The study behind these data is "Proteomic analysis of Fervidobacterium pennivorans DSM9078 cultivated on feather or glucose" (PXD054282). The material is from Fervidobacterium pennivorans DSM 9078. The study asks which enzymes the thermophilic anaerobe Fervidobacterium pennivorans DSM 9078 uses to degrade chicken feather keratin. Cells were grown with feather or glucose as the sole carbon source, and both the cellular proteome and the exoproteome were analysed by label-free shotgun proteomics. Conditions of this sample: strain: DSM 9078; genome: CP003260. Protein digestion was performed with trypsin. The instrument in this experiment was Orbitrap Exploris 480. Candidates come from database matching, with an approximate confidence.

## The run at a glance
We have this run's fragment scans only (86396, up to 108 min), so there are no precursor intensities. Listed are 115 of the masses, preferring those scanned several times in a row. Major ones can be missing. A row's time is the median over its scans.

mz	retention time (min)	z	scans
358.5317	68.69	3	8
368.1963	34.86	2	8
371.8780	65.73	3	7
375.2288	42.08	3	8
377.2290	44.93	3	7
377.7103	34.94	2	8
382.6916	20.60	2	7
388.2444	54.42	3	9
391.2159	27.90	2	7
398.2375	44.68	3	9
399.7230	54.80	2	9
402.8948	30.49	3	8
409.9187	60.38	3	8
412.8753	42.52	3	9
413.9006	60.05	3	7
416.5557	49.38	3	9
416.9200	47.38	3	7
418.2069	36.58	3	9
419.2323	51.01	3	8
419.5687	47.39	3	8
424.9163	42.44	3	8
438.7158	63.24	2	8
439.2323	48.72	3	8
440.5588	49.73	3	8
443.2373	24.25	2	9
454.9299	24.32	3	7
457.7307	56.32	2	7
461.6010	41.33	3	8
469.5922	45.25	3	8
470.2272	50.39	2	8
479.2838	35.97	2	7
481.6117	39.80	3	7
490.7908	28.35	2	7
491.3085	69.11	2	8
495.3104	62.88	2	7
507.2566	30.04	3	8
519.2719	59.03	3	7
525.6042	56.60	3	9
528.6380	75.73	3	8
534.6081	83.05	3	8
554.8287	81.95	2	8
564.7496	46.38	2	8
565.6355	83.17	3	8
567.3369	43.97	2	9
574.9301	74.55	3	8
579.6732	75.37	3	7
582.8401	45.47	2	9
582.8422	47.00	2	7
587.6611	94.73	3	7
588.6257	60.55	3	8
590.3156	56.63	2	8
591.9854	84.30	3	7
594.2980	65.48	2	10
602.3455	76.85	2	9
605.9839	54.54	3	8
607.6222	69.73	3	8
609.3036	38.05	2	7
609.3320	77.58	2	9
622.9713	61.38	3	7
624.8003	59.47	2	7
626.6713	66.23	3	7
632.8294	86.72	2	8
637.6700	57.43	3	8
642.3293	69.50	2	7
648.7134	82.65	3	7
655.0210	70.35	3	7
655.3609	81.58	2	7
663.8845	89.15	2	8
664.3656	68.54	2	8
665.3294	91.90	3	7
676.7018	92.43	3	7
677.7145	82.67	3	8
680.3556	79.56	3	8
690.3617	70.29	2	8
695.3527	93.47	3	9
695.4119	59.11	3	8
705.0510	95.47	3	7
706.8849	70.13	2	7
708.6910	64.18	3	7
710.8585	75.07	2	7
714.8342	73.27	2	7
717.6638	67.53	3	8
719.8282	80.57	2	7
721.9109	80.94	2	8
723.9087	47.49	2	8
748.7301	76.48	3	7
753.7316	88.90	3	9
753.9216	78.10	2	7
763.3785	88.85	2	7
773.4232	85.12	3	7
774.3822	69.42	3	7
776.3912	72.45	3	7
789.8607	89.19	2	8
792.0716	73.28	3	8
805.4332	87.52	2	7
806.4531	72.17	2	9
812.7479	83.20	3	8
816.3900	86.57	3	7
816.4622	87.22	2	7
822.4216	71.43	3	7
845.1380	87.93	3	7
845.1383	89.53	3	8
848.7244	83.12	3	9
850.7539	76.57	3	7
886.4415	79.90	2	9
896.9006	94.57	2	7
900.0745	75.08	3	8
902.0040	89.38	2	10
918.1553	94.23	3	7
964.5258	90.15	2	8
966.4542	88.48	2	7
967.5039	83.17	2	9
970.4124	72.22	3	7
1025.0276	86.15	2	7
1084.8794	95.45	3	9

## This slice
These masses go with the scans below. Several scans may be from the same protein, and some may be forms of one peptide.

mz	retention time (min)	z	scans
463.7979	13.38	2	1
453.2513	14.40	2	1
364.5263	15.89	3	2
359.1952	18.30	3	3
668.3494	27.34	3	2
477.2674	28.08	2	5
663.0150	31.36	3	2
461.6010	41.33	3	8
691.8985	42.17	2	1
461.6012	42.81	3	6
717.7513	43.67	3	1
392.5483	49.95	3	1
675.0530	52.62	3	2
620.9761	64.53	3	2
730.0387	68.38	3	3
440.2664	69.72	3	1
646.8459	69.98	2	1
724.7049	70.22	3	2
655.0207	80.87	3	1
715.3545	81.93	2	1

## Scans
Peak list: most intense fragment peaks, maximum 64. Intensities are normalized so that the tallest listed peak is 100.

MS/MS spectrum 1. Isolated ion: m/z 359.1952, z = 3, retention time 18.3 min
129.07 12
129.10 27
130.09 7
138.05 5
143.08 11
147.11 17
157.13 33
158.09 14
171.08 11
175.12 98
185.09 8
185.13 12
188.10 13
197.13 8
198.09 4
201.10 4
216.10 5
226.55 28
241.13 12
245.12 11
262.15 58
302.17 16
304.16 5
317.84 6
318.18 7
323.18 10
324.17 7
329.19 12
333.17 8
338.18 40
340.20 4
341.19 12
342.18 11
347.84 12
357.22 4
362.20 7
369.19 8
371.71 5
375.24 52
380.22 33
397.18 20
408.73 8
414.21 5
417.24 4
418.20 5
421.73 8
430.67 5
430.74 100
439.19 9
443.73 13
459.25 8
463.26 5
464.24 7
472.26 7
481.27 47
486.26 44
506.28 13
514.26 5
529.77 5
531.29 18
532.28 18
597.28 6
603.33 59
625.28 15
What each peak is:
ion	m/z
y7++	430.74
y1	175.12
y5	603.33
y2	262.15
y3	375.24
y8++	481.27
y6++	380.22
y5++	302.17
y1-NH3	158.09
y4	506.28
a2	188.10
y2-NH3	245.12
y8-H2O++	472.26
b2	216.10
y6-NH3++	371.71
y3-H2O	357.22
b2-H2O	198.09
Best match: NTTRPMLSR - very strong

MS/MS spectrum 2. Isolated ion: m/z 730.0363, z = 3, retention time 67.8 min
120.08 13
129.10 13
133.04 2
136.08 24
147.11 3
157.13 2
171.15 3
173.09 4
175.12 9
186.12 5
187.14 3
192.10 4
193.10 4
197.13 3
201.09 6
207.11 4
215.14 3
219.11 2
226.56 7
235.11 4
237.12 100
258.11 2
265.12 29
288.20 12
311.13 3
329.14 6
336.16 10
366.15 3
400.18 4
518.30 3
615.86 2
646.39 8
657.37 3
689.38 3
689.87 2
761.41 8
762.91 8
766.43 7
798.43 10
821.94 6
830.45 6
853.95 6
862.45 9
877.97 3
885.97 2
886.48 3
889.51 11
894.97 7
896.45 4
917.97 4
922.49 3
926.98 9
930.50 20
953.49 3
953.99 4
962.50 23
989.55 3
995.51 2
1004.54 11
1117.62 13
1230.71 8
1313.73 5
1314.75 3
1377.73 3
What each peak is:
ion	m/z
a2	237.12
b2	265.12
Imm-Y	136.08
y16++	962.50
y16-CH4SO++	930.50
Imm-F	120.08
y9	1117.62
y2	288.20
y7	889.51
y8	1004.54
b3	336.16
y13++	798.43
y1	175.12
y14++	862.45
y15++	926.98
y10	1230.71
y12++	762.91
y5	646.39
y6	761.41
y15-CH4SO++	894.97
y13-CH4SO++	766.43
AE internal	201.09
y14-NH3++	853.95
y14-CH4SO++	830.45
AEQ internal	329.14
AE-CO internal	173.09
YA-CO internal	207.11
YA internal	235.11
y16-NH3++	953.99
y15-H2O++	917.97
y11	1377.73
AFM(+15.99) internal	366.15
y4	518.30
y11++	689.38
y11-CH4SO++	657.37
AEQ-H2O internal	311.13
y16-H2O++	953.49
AF internal	219.11
y10++	615.86
Best match: TYAEQAFM(+15.99)ILDKDKTEIR - very strong

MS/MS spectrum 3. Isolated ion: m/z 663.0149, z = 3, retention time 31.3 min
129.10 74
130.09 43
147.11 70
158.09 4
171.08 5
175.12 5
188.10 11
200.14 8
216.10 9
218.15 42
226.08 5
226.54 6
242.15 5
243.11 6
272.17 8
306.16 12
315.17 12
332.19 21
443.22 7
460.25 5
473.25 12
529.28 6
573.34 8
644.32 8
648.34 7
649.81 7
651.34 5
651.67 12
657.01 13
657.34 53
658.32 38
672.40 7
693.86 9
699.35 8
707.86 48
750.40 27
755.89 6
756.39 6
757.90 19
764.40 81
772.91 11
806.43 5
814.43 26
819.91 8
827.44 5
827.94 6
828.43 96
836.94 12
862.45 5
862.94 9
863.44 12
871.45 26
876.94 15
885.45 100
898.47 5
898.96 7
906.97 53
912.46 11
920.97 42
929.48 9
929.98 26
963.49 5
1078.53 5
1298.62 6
What each peak is:
ion	m/z
b15++	885.45
b14++	828.43
b13++	764.40
y1-H2O	129.10
y1	147.11
parent-NH3+++	657.34
b12++	707.86
y1-NH3	130.09
y2	218.15
b16++	920.97
b11++	658.32
b7	814.43
y3	332.19
y13++	757.90
b15-NH3++	876.94
parent-H2O+++	657.01
y3-NH3	315.17
b4	473.25
a2	188.10
b2	216.10
y2-H2O	200.14
y5	573.34
b14-NH3++	819.91
b12-NH3++	699.35
b11-NH3++	649.81
y4-NH3	443.22
y6	672.40
b13-NH3++ isotope	756.39
b9++	529.28
y14-NH3++ isotope	827.94
b11-NH3	1298.62
b13-NH3++	755.89
QN internal	243.11
y4	460.25
y14-NH3++	827.44
LQ internal	242.15
Best match: NTTRPMLSREEVLQNAK - very strong

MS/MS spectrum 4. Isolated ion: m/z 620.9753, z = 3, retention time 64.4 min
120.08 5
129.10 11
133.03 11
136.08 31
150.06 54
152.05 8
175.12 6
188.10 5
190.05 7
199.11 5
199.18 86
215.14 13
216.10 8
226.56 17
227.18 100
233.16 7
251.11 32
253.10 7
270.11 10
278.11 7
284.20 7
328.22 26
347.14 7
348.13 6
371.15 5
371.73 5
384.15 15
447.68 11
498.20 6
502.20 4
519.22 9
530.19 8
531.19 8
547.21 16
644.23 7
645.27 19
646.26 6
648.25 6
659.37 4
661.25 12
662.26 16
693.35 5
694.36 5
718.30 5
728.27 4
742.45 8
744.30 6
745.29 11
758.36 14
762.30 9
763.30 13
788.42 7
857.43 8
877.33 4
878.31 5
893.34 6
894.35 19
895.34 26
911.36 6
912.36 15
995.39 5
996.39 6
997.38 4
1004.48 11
What each peak is:
ion	m/z
b5	645.27
b6	758.36
y8	1004.48
b7	857.43
b3++	216.10
y6	788.42
y1	175.12
y5	659.37
Best match: RNC(+57.02)VDLVSEEELLER - strong

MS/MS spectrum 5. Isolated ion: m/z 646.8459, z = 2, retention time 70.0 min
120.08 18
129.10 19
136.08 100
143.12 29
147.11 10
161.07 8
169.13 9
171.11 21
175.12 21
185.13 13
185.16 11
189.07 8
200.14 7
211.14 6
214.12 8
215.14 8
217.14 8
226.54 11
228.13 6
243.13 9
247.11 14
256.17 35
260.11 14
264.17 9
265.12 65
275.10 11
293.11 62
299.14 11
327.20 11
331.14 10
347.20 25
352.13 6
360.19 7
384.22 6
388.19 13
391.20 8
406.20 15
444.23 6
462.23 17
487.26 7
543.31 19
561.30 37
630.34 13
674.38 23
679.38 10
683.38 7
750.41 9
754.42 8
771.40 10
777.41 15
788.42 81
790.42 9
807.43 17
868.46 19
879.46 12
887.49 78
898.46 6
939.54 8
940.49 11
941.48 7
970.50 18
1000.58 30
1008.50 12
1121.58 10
What each peak is:
ion	m/z
Imm-Y	136.08
y7	788.42
y8	887.49
a2	265.12
b2	293.11
y5	561.30
y9	1000.58
y3	347.20
y6	674.38
y1	175.12
y4	462.23
b3	406.20
b3-H2O	388.19
b2-H2O	275.10
IVN internal	327.20
y7-NH3	771.40
VN internal	214.12
NI-CO internal	200.14
NI internal	228.13
Best match: EYIVNIVDATR - very strong
Likely also present: GMYYFSPGELK, 2+, precursor 646.31. Ions: y1 147.11, b2 189.07, b3 352.13, y5 543.31, y6 630.34, y7 777.41

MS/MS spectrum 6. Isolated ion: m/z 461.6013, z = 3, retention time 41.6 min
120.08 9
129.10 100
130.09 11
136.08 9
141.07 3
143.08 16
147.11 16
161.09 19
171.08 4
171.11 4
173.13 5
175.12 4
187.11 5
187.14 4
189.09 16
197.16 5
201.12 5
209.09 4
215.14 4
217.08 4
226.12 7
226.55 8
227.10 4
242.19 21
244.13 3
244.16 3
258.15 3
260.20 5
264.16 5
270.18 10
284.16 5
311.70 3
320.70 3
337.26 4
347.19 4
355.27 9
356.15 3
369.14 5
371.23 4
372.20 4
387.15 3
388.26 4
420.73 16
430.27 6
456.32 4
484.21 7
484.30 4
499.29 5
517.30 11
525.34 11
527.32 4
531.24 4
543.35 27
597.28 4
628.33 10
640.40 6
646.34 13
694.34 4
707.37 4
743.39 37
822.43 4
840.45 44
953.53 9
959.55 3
What each peak is:
ion	m/z
y1-H2O	129.10
y7	840.45
y6	743.39
b5	543.35
y2-H2O	242.19
a2	161.09
y7++	420.73
b2	189.09
y1	147.11
y5	646.34
y1-NH3	130.09
b5-H2O	525.34
y4	517.30
y5-H2O	628.33
y8	953.53
LKL internal	355.27
PEEQ internal	484.21
b4	430.27
b6	640.40
b3-H2O	284.16
y2	260.20
y4-H2O	499.29
EEQ-H2O internal	369.14
PPEEQL internal	694.34
PE internal	227.10
TL-CO internal	187.14
PEEQL internal	597.28
TLKL internal	456.32
y3	388.26
TL internal	215.14
y7-H2O	822.43
y6++	372.20
PE-H2O internal	209.09
b2-H2O	171.08
EEQ internal	387.15
b6-H2O++	311.70
b6++	320.70
PEE internal	356.15
Best match: STLKLPPEEQLK - very strong

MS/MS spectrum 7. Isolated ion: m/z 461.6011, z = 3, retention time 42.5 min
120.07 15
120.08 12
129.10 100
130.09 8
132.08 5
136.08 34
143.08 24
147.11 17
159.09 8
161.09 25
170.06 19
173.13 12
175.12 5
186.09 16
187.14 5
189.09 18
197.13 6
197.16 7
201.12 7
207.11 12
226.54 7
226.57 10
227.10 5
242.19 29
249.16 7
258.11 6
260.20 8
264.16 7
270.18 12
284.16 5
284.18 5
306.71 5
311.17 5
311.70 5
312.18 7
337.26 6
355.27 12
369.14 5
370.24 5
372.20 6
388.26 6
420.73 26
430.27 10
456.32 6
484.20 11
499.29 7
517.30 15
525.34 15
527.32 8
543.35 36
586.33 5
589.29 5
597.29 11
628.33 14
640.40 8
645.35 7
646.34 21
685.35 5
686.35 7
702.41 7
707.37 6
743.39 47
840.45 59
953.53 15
Same precursor as scan 6. Shared peaks include that scan's y3, y4, y5, y6, y6++, y7, y7++ and y8.
What each peak is:
ion	m/z
y1-H2O	129.10
y7	840.45
y6	743.39
b5	543.35
y2-H2O	242.19
y7++	420.73
a2	161.09
y5	646.34
b2	189.09
y1	147.11
y8	953.53
b5-H2O	525.34
y4	517.30
y5-H2O	628.33
LKL internal	355.27
PEEQ internal	484.20
PEEQL internal	597.29
b4	430.27
b6	640.40
y1-NH3	130.09
y2	260.20
y4-H2O	499.29
y3	388.26
TLKL internal	456.32
EQ internal	258.11
y6++	372.20
b3-H2O	284.16
y3-H2O	370.24
b6-H2O++	311.70
PE internal	227.10
Best match: STLKLPPEEQLK - very strong

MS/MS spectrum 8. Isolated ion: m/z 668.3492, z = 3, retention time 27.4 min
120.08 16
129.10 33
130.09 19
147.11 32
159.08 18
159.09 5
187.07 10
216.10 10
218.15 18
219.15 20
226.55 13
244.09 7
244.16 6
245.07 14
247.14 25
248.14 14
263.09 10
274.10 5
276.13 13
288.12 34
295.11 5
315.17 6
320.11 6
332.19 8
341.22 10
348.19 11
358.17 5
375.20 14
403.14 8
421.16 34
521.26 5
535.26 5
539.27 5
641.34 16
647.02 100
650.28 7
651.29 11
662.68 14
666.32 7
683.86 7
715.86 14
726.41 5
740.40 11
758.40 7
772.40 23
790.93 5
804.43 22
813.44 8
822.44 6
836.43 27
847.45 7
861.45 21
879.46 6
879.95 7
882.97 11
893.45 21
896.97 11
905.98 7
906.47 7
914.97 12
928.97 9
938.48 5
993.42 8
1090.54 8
Compared with scan 3, the neutral mass is about 16.00 Da heavier. Shared peaks include scan 3's b2, y1, y2 and y3. Moved by the same mass, divided by the ion's charge: scan 3's b11++ to 666.32, b12++ to 715.86, b13++ to 772.40, b14++ to 836.43, b15++ to 893.45.
What each peak is:
ion	m/z
parent-CH4SO+++	647.02
y1-H2O	129.10
y1	147.11
b14++	836.43
b13++	772.40
b15++	893.45
y1-NH3	130.09
y2	218.15
parent-NH3+++	662.68
b12++	715.86
VLQ internal	341.22
b2	216.10
b16++	928.97
y3	332.19
b11++	666.32
y3-NH3	315.17
Best match: NTTRPM(+15.99)LSREEVLQNAK - strong

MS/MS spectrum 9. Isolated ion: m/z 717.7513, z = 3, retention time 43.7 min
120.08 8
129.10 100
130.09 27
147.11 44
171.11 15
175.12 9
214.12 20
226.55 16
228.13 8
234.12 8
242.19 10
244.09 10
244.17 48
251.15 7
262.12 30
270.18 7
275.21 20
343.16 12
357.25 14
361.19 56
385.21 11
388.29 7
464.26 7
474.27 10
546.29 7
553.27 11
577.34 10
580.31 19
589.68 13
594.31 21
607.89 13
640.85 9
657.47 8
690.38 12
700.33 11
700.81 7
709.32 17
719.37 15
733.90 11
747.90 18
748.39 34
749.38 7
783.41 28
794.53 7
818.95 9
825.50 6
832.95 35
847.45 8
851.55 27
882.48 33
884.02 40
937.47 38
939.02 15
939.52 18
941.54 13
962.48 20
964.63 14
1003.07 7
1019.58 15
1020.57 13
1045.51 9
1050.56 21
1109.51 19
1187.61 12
What each peak is:
ion	m/z
y1-H2O	129.10
y1	147.11
y16++	884.02
b9	937.47
b16++	832.95
b17++	882.48
b15++	783.41
y1-NH3	130.09
y8	851.55
b10	1050.56
b11++	594.31
y2	275.21
b18++ isotope	939.52
b14++	747.90
y19++	1019.58
b2	171.11
b18++	939.02
y9	964.63
y17++	941.54
y11++	607.89
b11	1187.61
PSRPD internal	553.27
b4	385.21
a3	242.19
y6	657.47
LH internal	251.15
b3	270.18
b19++	1003.07
y3	388.29
y7	794.53
Best match: LGVDPSRPDLHLGHAVVLKK - very strong
Likely also present: GGVIM(+15.99)DVTTAEQAK, 2+, precursor 718.36. Ions: b3 214.12, y5 546.29, y8 847.45, y9 962.48, y10 1109.51

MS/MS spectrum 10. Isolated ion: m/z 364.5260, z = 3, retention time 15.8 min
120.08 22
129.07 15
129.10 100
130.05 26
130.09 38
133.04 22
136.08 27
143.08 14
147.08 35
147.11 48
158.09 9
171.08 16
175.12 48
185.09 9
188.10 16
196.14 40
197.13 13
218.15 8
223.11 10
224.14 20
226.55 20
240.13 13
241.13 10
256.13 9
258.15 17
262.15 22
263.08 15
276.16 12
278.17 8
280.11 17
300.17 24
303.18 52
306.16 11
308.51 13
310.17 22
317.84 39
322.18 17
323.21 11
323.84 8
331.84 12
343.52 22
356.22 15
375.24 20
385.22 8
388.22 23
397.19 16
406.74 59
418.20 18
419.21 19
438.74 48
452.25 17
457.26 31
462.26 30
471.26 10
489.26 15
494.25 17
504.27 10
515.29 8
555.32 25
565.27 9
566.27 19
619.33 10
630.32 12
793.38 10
Against scan 1, the neutral mass is about 15.99 Da heavier. The peaks in common include scan 1's y1, y2 and y3. Moved by the same mass, divided by the ion's charge: that scan's y5 to 619.33, y5++ to 310.17, y6++ to 388.22, y7++ to 438.74, y8++ to 489.26.
What each peak is:
ion	m/z
y7-CH4SO++	406.74
y7++	438.74
y1	175.12
y8-CH4SO++	457.26
y5-CH4SO	555.32
y6++	388.22
y2	262.15
y5++	310.17
y3	375.24
a2	188.10
y8++	489.26
y6-CH4SO++	356.22
y5	619.33
y1-NH3	158.09
y5-CH4SO++	278.17
Best match: NTTRPM(+15.99)LSR - very strong

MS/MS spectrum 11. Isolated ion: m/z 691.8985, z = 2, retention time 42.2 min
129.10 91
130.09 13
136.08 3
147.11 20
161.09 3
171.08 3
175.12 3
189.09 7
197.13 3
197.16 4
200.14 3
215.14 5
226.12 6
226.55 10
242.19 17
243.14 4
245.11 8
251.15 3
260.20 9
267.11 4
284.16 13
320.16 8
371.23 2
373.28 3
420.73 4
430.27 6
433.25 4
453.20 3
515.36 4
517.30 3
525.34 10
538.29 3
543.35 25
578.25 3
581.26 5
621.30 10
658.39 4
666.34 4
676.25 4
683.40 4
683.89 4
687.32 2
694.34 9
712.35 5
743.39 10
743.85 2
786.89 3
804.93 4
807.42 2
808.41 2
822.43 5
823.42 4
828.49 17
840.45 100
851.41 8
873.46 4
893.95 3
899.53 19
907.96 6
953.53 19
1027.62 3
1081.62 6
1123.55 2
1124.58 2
Same neutral mass as scan 6, at another charge. Shared peaks include that scan's b5, y1, y2, y4, y6, y7, y7++ and y8.
What each peak is:
ion	m/z
y7	840.45
y1-H2O	129.10
b5	543.35
y1	147.11
y8	953.53
y2-H2O	242.19
b3-H2O	284.16
y1-NH3	130.09
y6	743.39
b5-H2O	525.34
y2	260.20
PPEEQL internal	694.34
b2	189.09
b4	430.27
y9	1081.62
PPEEQ internal	581.26
y7-H2O	822.43
TL internal	215.14
y7++	420.73
y7-NH3	823.42
a5	515.36
PPEE internal	453.20
y4	517.30
a2	161.09
b2-H2O	171.08
TL-H2O internal	197.13
y3-NH3	371.23
Best match: STLKLPPEEQLK - very strong

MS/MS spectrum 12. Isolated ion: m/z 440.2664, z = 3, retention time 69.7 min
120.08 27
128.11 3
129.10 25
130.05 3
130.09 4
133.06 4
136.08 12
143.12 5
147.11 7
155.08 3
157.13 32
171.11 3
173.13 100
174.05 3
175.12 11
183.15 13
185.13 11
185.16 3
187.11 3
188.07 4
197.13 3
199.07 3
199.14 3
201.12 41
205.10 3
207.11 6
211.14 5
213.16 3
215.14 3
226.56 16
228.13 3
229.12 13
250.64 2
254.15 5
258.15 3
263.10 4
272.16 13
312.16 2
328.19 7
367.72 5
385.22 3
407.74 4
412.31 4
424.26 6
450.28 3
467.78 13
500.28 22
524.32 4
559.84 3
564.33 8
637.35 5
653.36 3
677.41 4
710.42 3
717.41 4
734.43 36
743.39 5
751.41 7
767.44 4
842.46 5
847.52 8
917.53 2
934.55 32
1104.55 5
What each peak is:
ion	m/z
a2	173.13
b2	201.12
y6	734.43
y8	934.55
LA-CO internal	157.13
Imm-F	120.08
b3	272.16
y8++	467.78
LA internal	185.13
y1	175.12
y4	564.33
y7	847.52
y7++	424.26
y6++	367.72
b3-H2O	254.15
LG-CO internal	143.12
y6-NH3	717.41
y5	677.41
y9++	524.32
SLG internal	258.15
LG internal	171.11
LN internal	228.13
y10++	559.84
y3	450.28
Best match: SLAISLGLNFKR - very strong

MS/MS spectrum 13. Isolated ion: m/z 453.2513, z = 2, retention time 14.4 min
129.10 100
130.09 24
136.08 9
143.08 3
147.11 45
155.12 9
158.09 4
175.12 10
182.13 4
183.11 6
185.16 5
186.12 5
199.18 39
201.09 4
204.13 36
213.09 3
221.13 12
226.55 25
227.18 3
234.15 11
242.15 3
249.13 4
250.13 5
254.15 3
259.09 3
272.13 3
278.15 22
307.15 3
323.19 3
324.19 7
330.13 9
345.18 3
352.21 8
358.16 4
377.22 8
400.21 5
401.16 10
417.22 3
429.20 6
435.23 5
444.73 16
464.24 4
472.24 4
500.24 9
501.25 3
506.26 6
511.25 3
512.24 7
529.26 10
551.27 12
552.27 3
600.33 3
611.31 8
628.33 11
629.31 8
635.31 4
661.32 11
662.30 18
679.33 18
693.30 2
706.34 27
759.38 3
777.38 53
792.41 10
What each peak is:
ion	m/z
y1-H2O	129.10
y1	147.11
a2	199.18
y1-NH3	130.09
y6	679.33
y6-NH3	662.30
parent-NH3++	444.73
y5	551.27
y2	234.15
y6-H2O	661.32
y7	792.41
y4	464.24
b2	227.18
b7	759.38
y3-H2O	345.18
Best match: IIQSTESK - very strong

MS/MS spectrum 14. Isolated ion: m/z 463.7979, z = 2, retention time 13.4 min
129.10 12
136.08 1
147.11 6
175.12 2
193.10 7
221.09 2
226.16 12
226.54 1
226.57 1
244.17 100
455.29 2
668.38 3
What each peak is:
ion	m/z
y6-NH3	668.38
y1	175.12
parent-NH3++	455.29
Best match: LKSGRPLR - weak

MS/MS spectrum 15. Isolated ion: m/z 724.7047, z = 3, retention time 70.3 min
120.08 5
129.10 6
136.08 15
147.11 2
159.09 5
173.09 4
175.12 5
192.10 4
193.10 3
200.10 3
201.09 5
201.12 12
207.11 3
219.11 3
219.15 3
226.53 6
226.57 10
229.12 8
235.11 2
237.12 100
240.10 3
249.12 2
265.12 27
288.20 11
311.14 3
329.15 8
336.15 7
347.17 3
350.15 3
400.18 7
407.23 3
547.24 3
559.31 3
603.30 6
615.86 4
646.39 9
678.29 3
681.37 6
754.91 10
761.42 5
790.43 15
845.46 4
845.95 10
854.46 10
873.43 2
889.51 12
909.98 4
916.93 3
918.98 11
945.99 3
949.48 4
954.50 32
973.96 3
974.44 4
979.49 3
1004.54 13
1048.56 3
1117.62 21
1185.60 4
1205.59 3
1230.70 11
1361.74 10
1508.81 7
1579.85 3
Against scan 2, the neutral mass is about 15.99 Da lighter. Recurring here: that scan's y2, y5, y6, y7, y8, y9, y10 and y10++. Moved by the same mass, divided by the ion's charge: scan 2's y11 to 1361.74, y11++ to 681.37, y12++ to 754.91, y13++ to 790.43, y14++ to 854.46.
What each peak is:
ion	m/z
a2	237.12
y16++	954.50
b2	265.12
y9	1117.62
y13++	790.43
Imm-Y	136.08
y8	1004.54
y7	889.51
LD-CO internal	201.12
y10	1230.70
y2	288.20
y15++	918.98
y12++	754.91
y11	1361.74
y14-NH3++	845.95
y14++	854.46
y5	646.39
LD internal	229.12
AEQ internal	329.15
b3	336.15
y12	1508.81
AEQA internal	400.18
y11++	681.37
AE internal	201.09
y6	761.42
y1	175.12
Imm-F	120.08
y15-H2O++	909.98
y10++	615.86
AE-CO internal	173.09
y14-H2O++	845.46
y9++	559.31
AEQ-H2O internal	311.14
YA-CO internal	207.11
y16-NH3++	945.99
AFM internal	350.15
AF internal	219.11
y13	1579.85
QAF internal	347.17
QA internal	200.10
YA internal	235.11
Best match: TYAEQAFMILDKDKTEIR - very strong

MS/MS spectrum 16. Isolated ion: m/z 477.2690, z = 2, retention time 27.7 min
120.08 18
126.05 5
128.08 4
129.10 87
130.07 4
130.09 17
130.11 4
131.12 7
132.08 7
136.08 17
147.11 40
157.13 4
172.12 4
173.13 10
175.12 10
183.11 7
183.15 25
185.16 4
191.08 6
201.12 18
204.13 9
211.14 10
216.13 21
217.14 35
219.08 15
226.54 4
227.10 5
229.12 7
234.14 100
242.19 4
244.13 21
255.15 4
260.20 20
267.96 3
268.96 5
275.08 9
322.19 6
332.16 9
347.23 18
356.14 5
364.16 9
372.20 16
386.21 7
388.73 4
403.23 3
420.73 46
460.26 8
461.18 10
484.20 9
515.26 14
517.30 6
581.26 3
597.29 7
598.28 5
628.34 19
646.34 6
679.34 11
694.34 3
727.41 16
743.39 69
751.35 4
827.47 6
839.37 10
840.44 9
Compared with scan 7, the neutral mass is about 429.26 Da lighter. Recurring here: scan 7's y1, y2, y4, y5, y6, y6++, y7 and y7++. Shifted by that mass: scan 7's b6 to 211.14 (b2 here).
What each peak is:
ion	m/z
y1-H2O	129.10
y6	743.39
y7++	420.73
y1	147.11
a2	183.15
y2	260.20
y1-NH3	130.09
y6++	372.20
b2	211.14
PEEQ internal	484.20
y7	840.44
PEEQL internal	597.29
y5	646.34
y4	517.30
PEE internal	356.14
y2-H2O	242.19
b6	694.34
PPEEQ internal	581.26
Best match: LPPEEQLK - very strong

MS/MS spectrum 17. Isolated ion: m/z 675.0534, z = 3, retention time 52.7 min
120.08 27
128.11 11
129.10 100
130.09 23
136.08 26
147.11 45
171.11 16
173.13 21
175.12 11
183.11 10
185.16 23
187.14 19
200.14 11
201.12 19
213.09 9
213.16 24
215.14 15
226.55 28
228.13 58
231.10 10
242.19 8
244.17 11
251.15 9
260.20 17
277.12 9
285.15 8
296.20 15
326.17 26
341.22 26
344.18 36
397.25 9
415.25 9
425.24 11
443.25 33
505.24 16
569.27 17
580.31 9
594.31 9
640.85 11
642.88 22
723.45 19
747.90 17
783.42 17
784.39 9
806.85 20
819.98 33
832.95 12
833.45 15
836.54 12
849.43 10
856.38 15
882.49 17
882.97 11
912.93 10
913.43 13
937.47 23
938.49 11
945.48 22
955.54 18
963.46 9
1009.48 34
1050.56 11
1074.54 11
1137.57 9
Against scan 9, this peptide measures about 128.09 Da lighter. Recurring here: that scan's b9, b10, b11++, b14++, b15++, b16++, b17++ and y1. Shifted by that mass, divided by the ion's charge: that scan's y3 to 260.20 (y2 here), y8 to 723.45 (y7 here), y9 to 836.54 (y8 here), y16++ to 819.98 (y15++ here), y19++ to 955.54 (y18++ here).
What each peak is:
ion	m/z
y1-H2O	129.10
y1	147.11
y15++	819.98
PDL internal	326.17
y1-NH3	130.09
b9	937.47
y7	723.45
y18++	955.54
b15++	783.42
y2	260.20
b14++	747.90
b17++	882.49
b2	171.11
b16++ isotope	833.45
y8	836.54
b16++	832.95
b10	1050.56
b11++	594.31
a3	242.19
Best match: LGVDPSRPDLHLGHAVVLK - very strong

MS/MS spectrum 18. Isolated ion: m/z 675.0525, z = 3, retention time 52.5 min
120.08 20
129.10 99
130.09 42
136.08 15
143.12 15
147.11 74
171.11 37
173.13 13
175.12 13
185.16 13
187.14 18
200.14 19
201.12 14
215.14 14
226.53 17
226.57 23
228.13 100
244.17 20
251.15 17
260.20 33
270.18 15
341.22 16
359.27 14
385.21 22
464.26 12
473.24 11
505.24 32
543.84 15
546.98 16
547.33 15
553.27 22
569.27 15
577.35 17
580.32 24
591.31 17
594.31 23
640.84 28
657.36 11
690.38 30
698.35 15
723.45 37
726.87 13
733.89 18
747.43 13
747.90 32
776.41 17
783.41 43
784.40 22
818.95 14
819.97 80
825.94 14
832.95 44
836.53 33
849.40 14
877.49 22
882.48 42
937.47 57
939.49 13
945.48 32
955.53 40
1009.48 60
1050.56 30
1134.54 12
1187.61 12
Same precursor as scan 17 and at about the same time. Recurring here: that scan's b16++, b17++, y1, y2, y7, y8, y15++ and y18++.
What each peak is:
ion	m/z
y1-H2O	129.10
y15++	819.97
y1	147.11
b9	937.47
b16++	832.95
b15++	783.41
y1-NH3	130.09
b17++	882.48
y18++	955.53
y7	723.45
b2	171.11
y8	836.53
y2	260.20
b14++	747.90
b10	1050.56
b11++	594.31
b4	385.21
PSRPD internal	553.27
y16++	877.49
LH internal	251.15
b3	270.18
y10++	543.84
a2	143.12
y3	359.27
b11	1187.61
Best match: LGVDPSRPDLHLGHAVVLK - very strong

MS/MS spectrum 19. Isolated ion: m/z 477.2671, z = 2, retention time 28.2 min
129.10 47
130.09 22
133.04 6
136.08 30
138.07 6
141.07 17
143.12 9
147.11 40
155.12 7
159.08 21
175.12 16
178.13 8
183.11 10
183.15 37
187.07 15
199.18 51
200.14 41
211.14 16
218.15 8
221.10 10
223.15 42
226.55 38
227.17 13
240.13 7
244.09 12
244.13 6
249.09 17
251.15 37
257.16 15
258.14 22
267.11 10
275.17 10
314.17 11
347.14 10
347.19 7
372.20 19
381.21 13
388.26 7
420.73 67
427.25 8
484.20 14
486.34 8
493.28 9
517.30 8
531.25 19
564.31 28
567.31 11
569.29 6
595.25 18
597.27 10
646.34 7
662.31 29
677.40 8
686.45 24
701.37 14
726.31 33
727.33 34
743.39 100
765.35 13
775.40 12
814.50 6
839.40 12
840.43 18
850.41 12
Same precursor as scan 16. Shared peaks include scan 16's b2, y1, y4, y5, y6, y6++ and y7++.
What each peak is:
ion	m/z
y6	743.39
y7++	420.73
y1-H2O	129.10
y1	147.11
a2	183.15
y1-NH3	130.09
y6++	372.20
b2	211.14
PEEQ internal	484.20
y4	517.30
y5	646.34
y3	388.26
Best match: LPPEEQLK - strong; or LPPEELQK - very weak
Likely also present: HLLEAIQK, 2+, precursor 476.28. Ions: b2 251.15, y2 275.17, b4 493.28, b5 564.31, b6 677.40, y7 814.50

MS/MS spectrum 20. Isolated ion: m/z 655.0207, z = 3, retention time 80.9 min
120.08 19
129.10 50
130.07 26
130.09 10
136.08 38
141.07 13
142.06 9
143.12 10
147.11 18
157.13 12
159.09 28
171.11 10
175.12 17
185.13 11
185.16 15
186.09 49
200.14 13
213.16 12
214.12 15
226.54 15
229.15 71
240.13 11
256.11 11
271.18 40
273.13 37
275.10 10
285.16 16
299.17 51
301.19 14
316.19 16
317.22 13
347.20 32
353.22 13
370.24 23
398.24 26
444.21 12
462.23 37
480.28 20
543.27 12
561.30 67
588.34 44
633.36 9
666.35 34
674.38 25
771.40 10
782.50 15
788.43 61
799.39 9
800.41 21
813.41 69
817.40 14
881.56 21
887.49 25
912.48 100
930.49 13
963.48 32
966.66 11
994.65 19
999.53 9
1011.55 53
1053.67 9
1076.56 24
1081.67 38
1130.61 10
Against scan 5, this peptide measures about 670.36 Da heavier. Shared peaks include that scan's y1, y3, y4, y5, y6, y7 and y8. Moved by the same mass: scan 5's b2 to 963.48 (b8 here), b3 to 1076.56 (b9 here).
What each peak is:
ion	m/z
y5	561.30
y7	788.43
Imm-Y	136.08
y4	462.23
y3	347.20
b8	963.48
y6	674.38
y8	887.49
b9	1076.56
b7	800.41
y1	175.12
b5	543.27
b4	444.21
y7-NH3	771.40
Best match: VSQEVKEYIVNIVDATR - very strong
Likely also present: GGALVVFGEYGLK, 2+, precursor 655.36. Ions: y1 147.11, b3 186.09, b4 299.17, y3 317.22, b5 398.24, y4 480.28, y6 666.35, y7 813.41, y8 912.48, y9 1011.55

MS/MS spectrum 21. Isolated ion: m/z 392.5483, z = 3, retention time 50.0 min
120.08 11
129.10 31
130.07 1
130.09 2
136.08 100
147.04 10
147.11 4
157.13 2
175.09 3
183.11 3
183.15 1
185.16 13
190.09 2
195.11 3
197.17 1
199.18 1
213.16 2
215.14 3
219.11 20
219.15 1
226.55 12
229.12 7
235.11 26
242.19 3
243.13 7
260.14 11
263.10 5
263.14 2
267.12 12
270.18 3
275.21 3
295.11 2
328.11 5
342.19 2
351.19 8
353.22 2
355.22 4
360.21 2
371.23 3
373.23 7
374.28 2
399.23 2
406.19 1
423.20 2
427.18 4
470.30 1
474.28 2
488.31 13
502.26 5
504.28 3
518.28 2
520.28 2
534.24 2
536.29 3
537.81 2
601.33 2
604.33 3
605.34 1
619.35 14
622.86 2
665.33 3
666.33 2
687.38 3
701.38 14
What each peak is:
ion	m/z
y1-H2O	129.10
a2	235.11
y6	701.38
Imm-F	120.08
y6++	351.19
b2	263.10
y1	147.11
y2	275.21
y5	604.33
y7-NH3++	399.23
y3	374.28
y1-NH3	130.09
Best match: DFVLPDDVKK - very strong

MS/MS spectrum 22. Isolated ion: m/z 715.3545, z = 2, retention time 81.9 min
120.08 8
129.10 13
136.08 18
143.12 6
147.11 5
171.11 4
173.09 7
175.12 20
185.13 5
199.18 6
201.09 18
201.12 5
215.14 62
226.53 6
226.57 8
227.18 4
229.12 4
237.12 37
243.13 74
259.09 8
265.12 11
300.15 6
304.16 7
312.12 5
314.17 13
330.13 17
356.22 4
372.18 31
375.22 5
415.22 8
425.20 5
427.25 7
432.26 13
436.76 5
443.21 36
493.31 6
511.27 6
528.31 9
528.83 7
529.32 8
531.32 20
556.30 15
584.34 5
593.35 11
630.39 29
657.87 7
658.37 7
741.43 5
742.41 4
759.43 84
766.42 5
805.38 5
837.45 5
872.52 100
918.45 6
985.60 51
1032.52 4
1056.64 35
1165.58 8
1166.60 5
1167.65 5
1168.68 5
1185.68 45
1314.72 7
Against scan 15, this peptide measures about 742.40 Da lighter. Recurring here: scan 15's b2. Shifted by that mass: scan 15's y7 to 147.11 (y1 here), y9 to 375.22 (y3 here), y12 to 766.42 (y6 here), y13 to 837.45 (y7 here).
What each peak is:
ion	m/z
a2	237.12
Imm-Y	136.08
y1-H2O	129.10
b2	265.12
Imm-F	120.08
y7	837.45
y1	147.11
y3	375.22
y6	766.42
Best match: TYAEQAFMILDK - strong

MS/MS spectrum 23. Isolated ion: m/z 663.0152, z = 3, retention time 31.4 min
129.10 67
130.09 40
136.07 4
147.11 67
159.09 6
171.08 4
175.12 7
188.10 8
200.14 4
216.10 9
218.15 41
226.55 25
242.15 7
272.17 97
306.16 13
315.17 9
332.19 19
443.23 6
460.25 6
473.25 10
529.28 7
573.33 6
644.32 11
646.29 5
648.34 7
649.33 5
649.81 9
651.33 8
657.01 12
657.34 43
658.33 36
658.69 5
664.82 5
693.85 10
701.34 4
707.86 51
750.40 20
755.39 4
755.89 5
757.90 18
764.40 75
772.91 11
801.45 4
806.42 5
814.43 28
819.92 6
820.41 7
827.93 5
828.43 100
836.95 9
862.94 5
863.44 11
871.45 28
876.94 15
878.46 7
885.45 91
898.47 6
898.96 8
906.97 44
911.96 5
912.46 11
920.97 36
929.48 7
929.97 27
Same precursor as scan 3 and at about the same time. The peaks in common include that scan's b15++, b16++, y1, y2, y3, y4, y5 and y13++.
What each peak is:
ion	m/z
b14++	828.43
b15++	885.45
b13++	764.40
y1-H2O	129.10
y1	147.11
b12++	707.86
parent-NH3+++	657.34
y2	218.15
y1-NH3	130.09
b16++	920.97
b11++	658.33
b7	814.43
y3	332.19
y13++	757.90
b15-NH3++	876.94
parent-H2O+++	657.01
b16-NH3++	912.46
b4	473.25
y3-NH3	315.17
b2	216.10
b11-NH3++	649.81
a2	188.10
b14-NH3++ isotope	820.41
LQ internal	242.15
b9++	529.28
y4-NH3	443.23
b14-NH3++	819.92
y5	573.33
y4	460.25
b13-NH3++	755.89
b16-H2O++	911.96
y2-H2O	200.14
y7	801.45
b13-H2O++	755.39
b6	701.34
Best match: NTTRPMLSREEVLQNAK - very strong

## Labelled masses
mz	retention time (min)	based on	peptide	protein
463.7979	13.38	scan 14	LKSGRPLR (uncertain)	tyrS, if the peptide is right
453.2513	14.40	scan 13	IIQSTESK	MoxR-like ATPase (H9UC92)
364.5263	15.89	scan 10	NTTRPM(+15.99)LSR	tyrS
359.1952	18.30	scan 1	NTTRPMLSR	tyrS
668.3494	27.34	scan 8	NTTRPM(+15.99)LSREEVLQNAK	tyrS
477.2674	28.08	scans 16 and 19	LPPEEQLK	tyrS
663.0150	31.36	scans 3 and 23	NTTRPMLSREEVLQNAK	tyrS
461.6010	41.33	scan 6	STLKLPPEEQLK	tyrS
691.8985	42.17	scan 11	STLKLPPEEQLK	tyrS
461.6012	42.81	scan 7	STLKLPPEEQLK	tyrS
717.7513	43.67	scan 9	LGVDPSRPDLHLGHAVVLKK	tyrS
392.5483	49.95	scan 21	DFVLPDDVKK	MoxR-like ATPase (H9UC92)
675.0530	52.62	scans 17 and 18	LGVDPSRPDLHLGHAVVLK	tyrS
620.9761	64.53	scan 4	RNC(+57.02)VDLVSEEELLER	tyrS
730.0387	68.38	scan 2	TYAEQAFM(+15.99)ILDKDKTEIR	tyrS
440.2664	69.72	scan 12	SLAISLGLNFKR	MoxR-like ATPase (H9UC92)
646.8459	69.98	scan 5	EYIVNIVDATR	MoxR-like ATPase (H9UC92)
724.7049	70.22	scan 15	TYAEQAFMILDKDKTEIR	tyrS
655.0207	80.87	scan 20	VSQEVKEYIVNIVDATR	MoxR-like ATPase (H9UC92)
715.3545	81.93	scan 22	TYAEQAFMILDK	tyrS

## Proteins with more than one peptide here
- Scans 1, 2, 3, 4, 6, 7, 8, 9, 10, 11, 15, 16, 17, 18, 19, 22 and 23: 9 peptides of Tyrosine--tRNA ligase (tyrS, H9UEM8). These scans cover residues 2-13, 17-31, 42-61 and 90-124 of its 404 residues. Scan 14 may belong here too.
- Scans 5, 12, 13, 20 and 21: 5 peptides of MoxR-like ATPase (Ferpe_1027, H9UC92). These scans cover residues 54-65, 216-232, 263-272 and 282-289 of its 312 residues.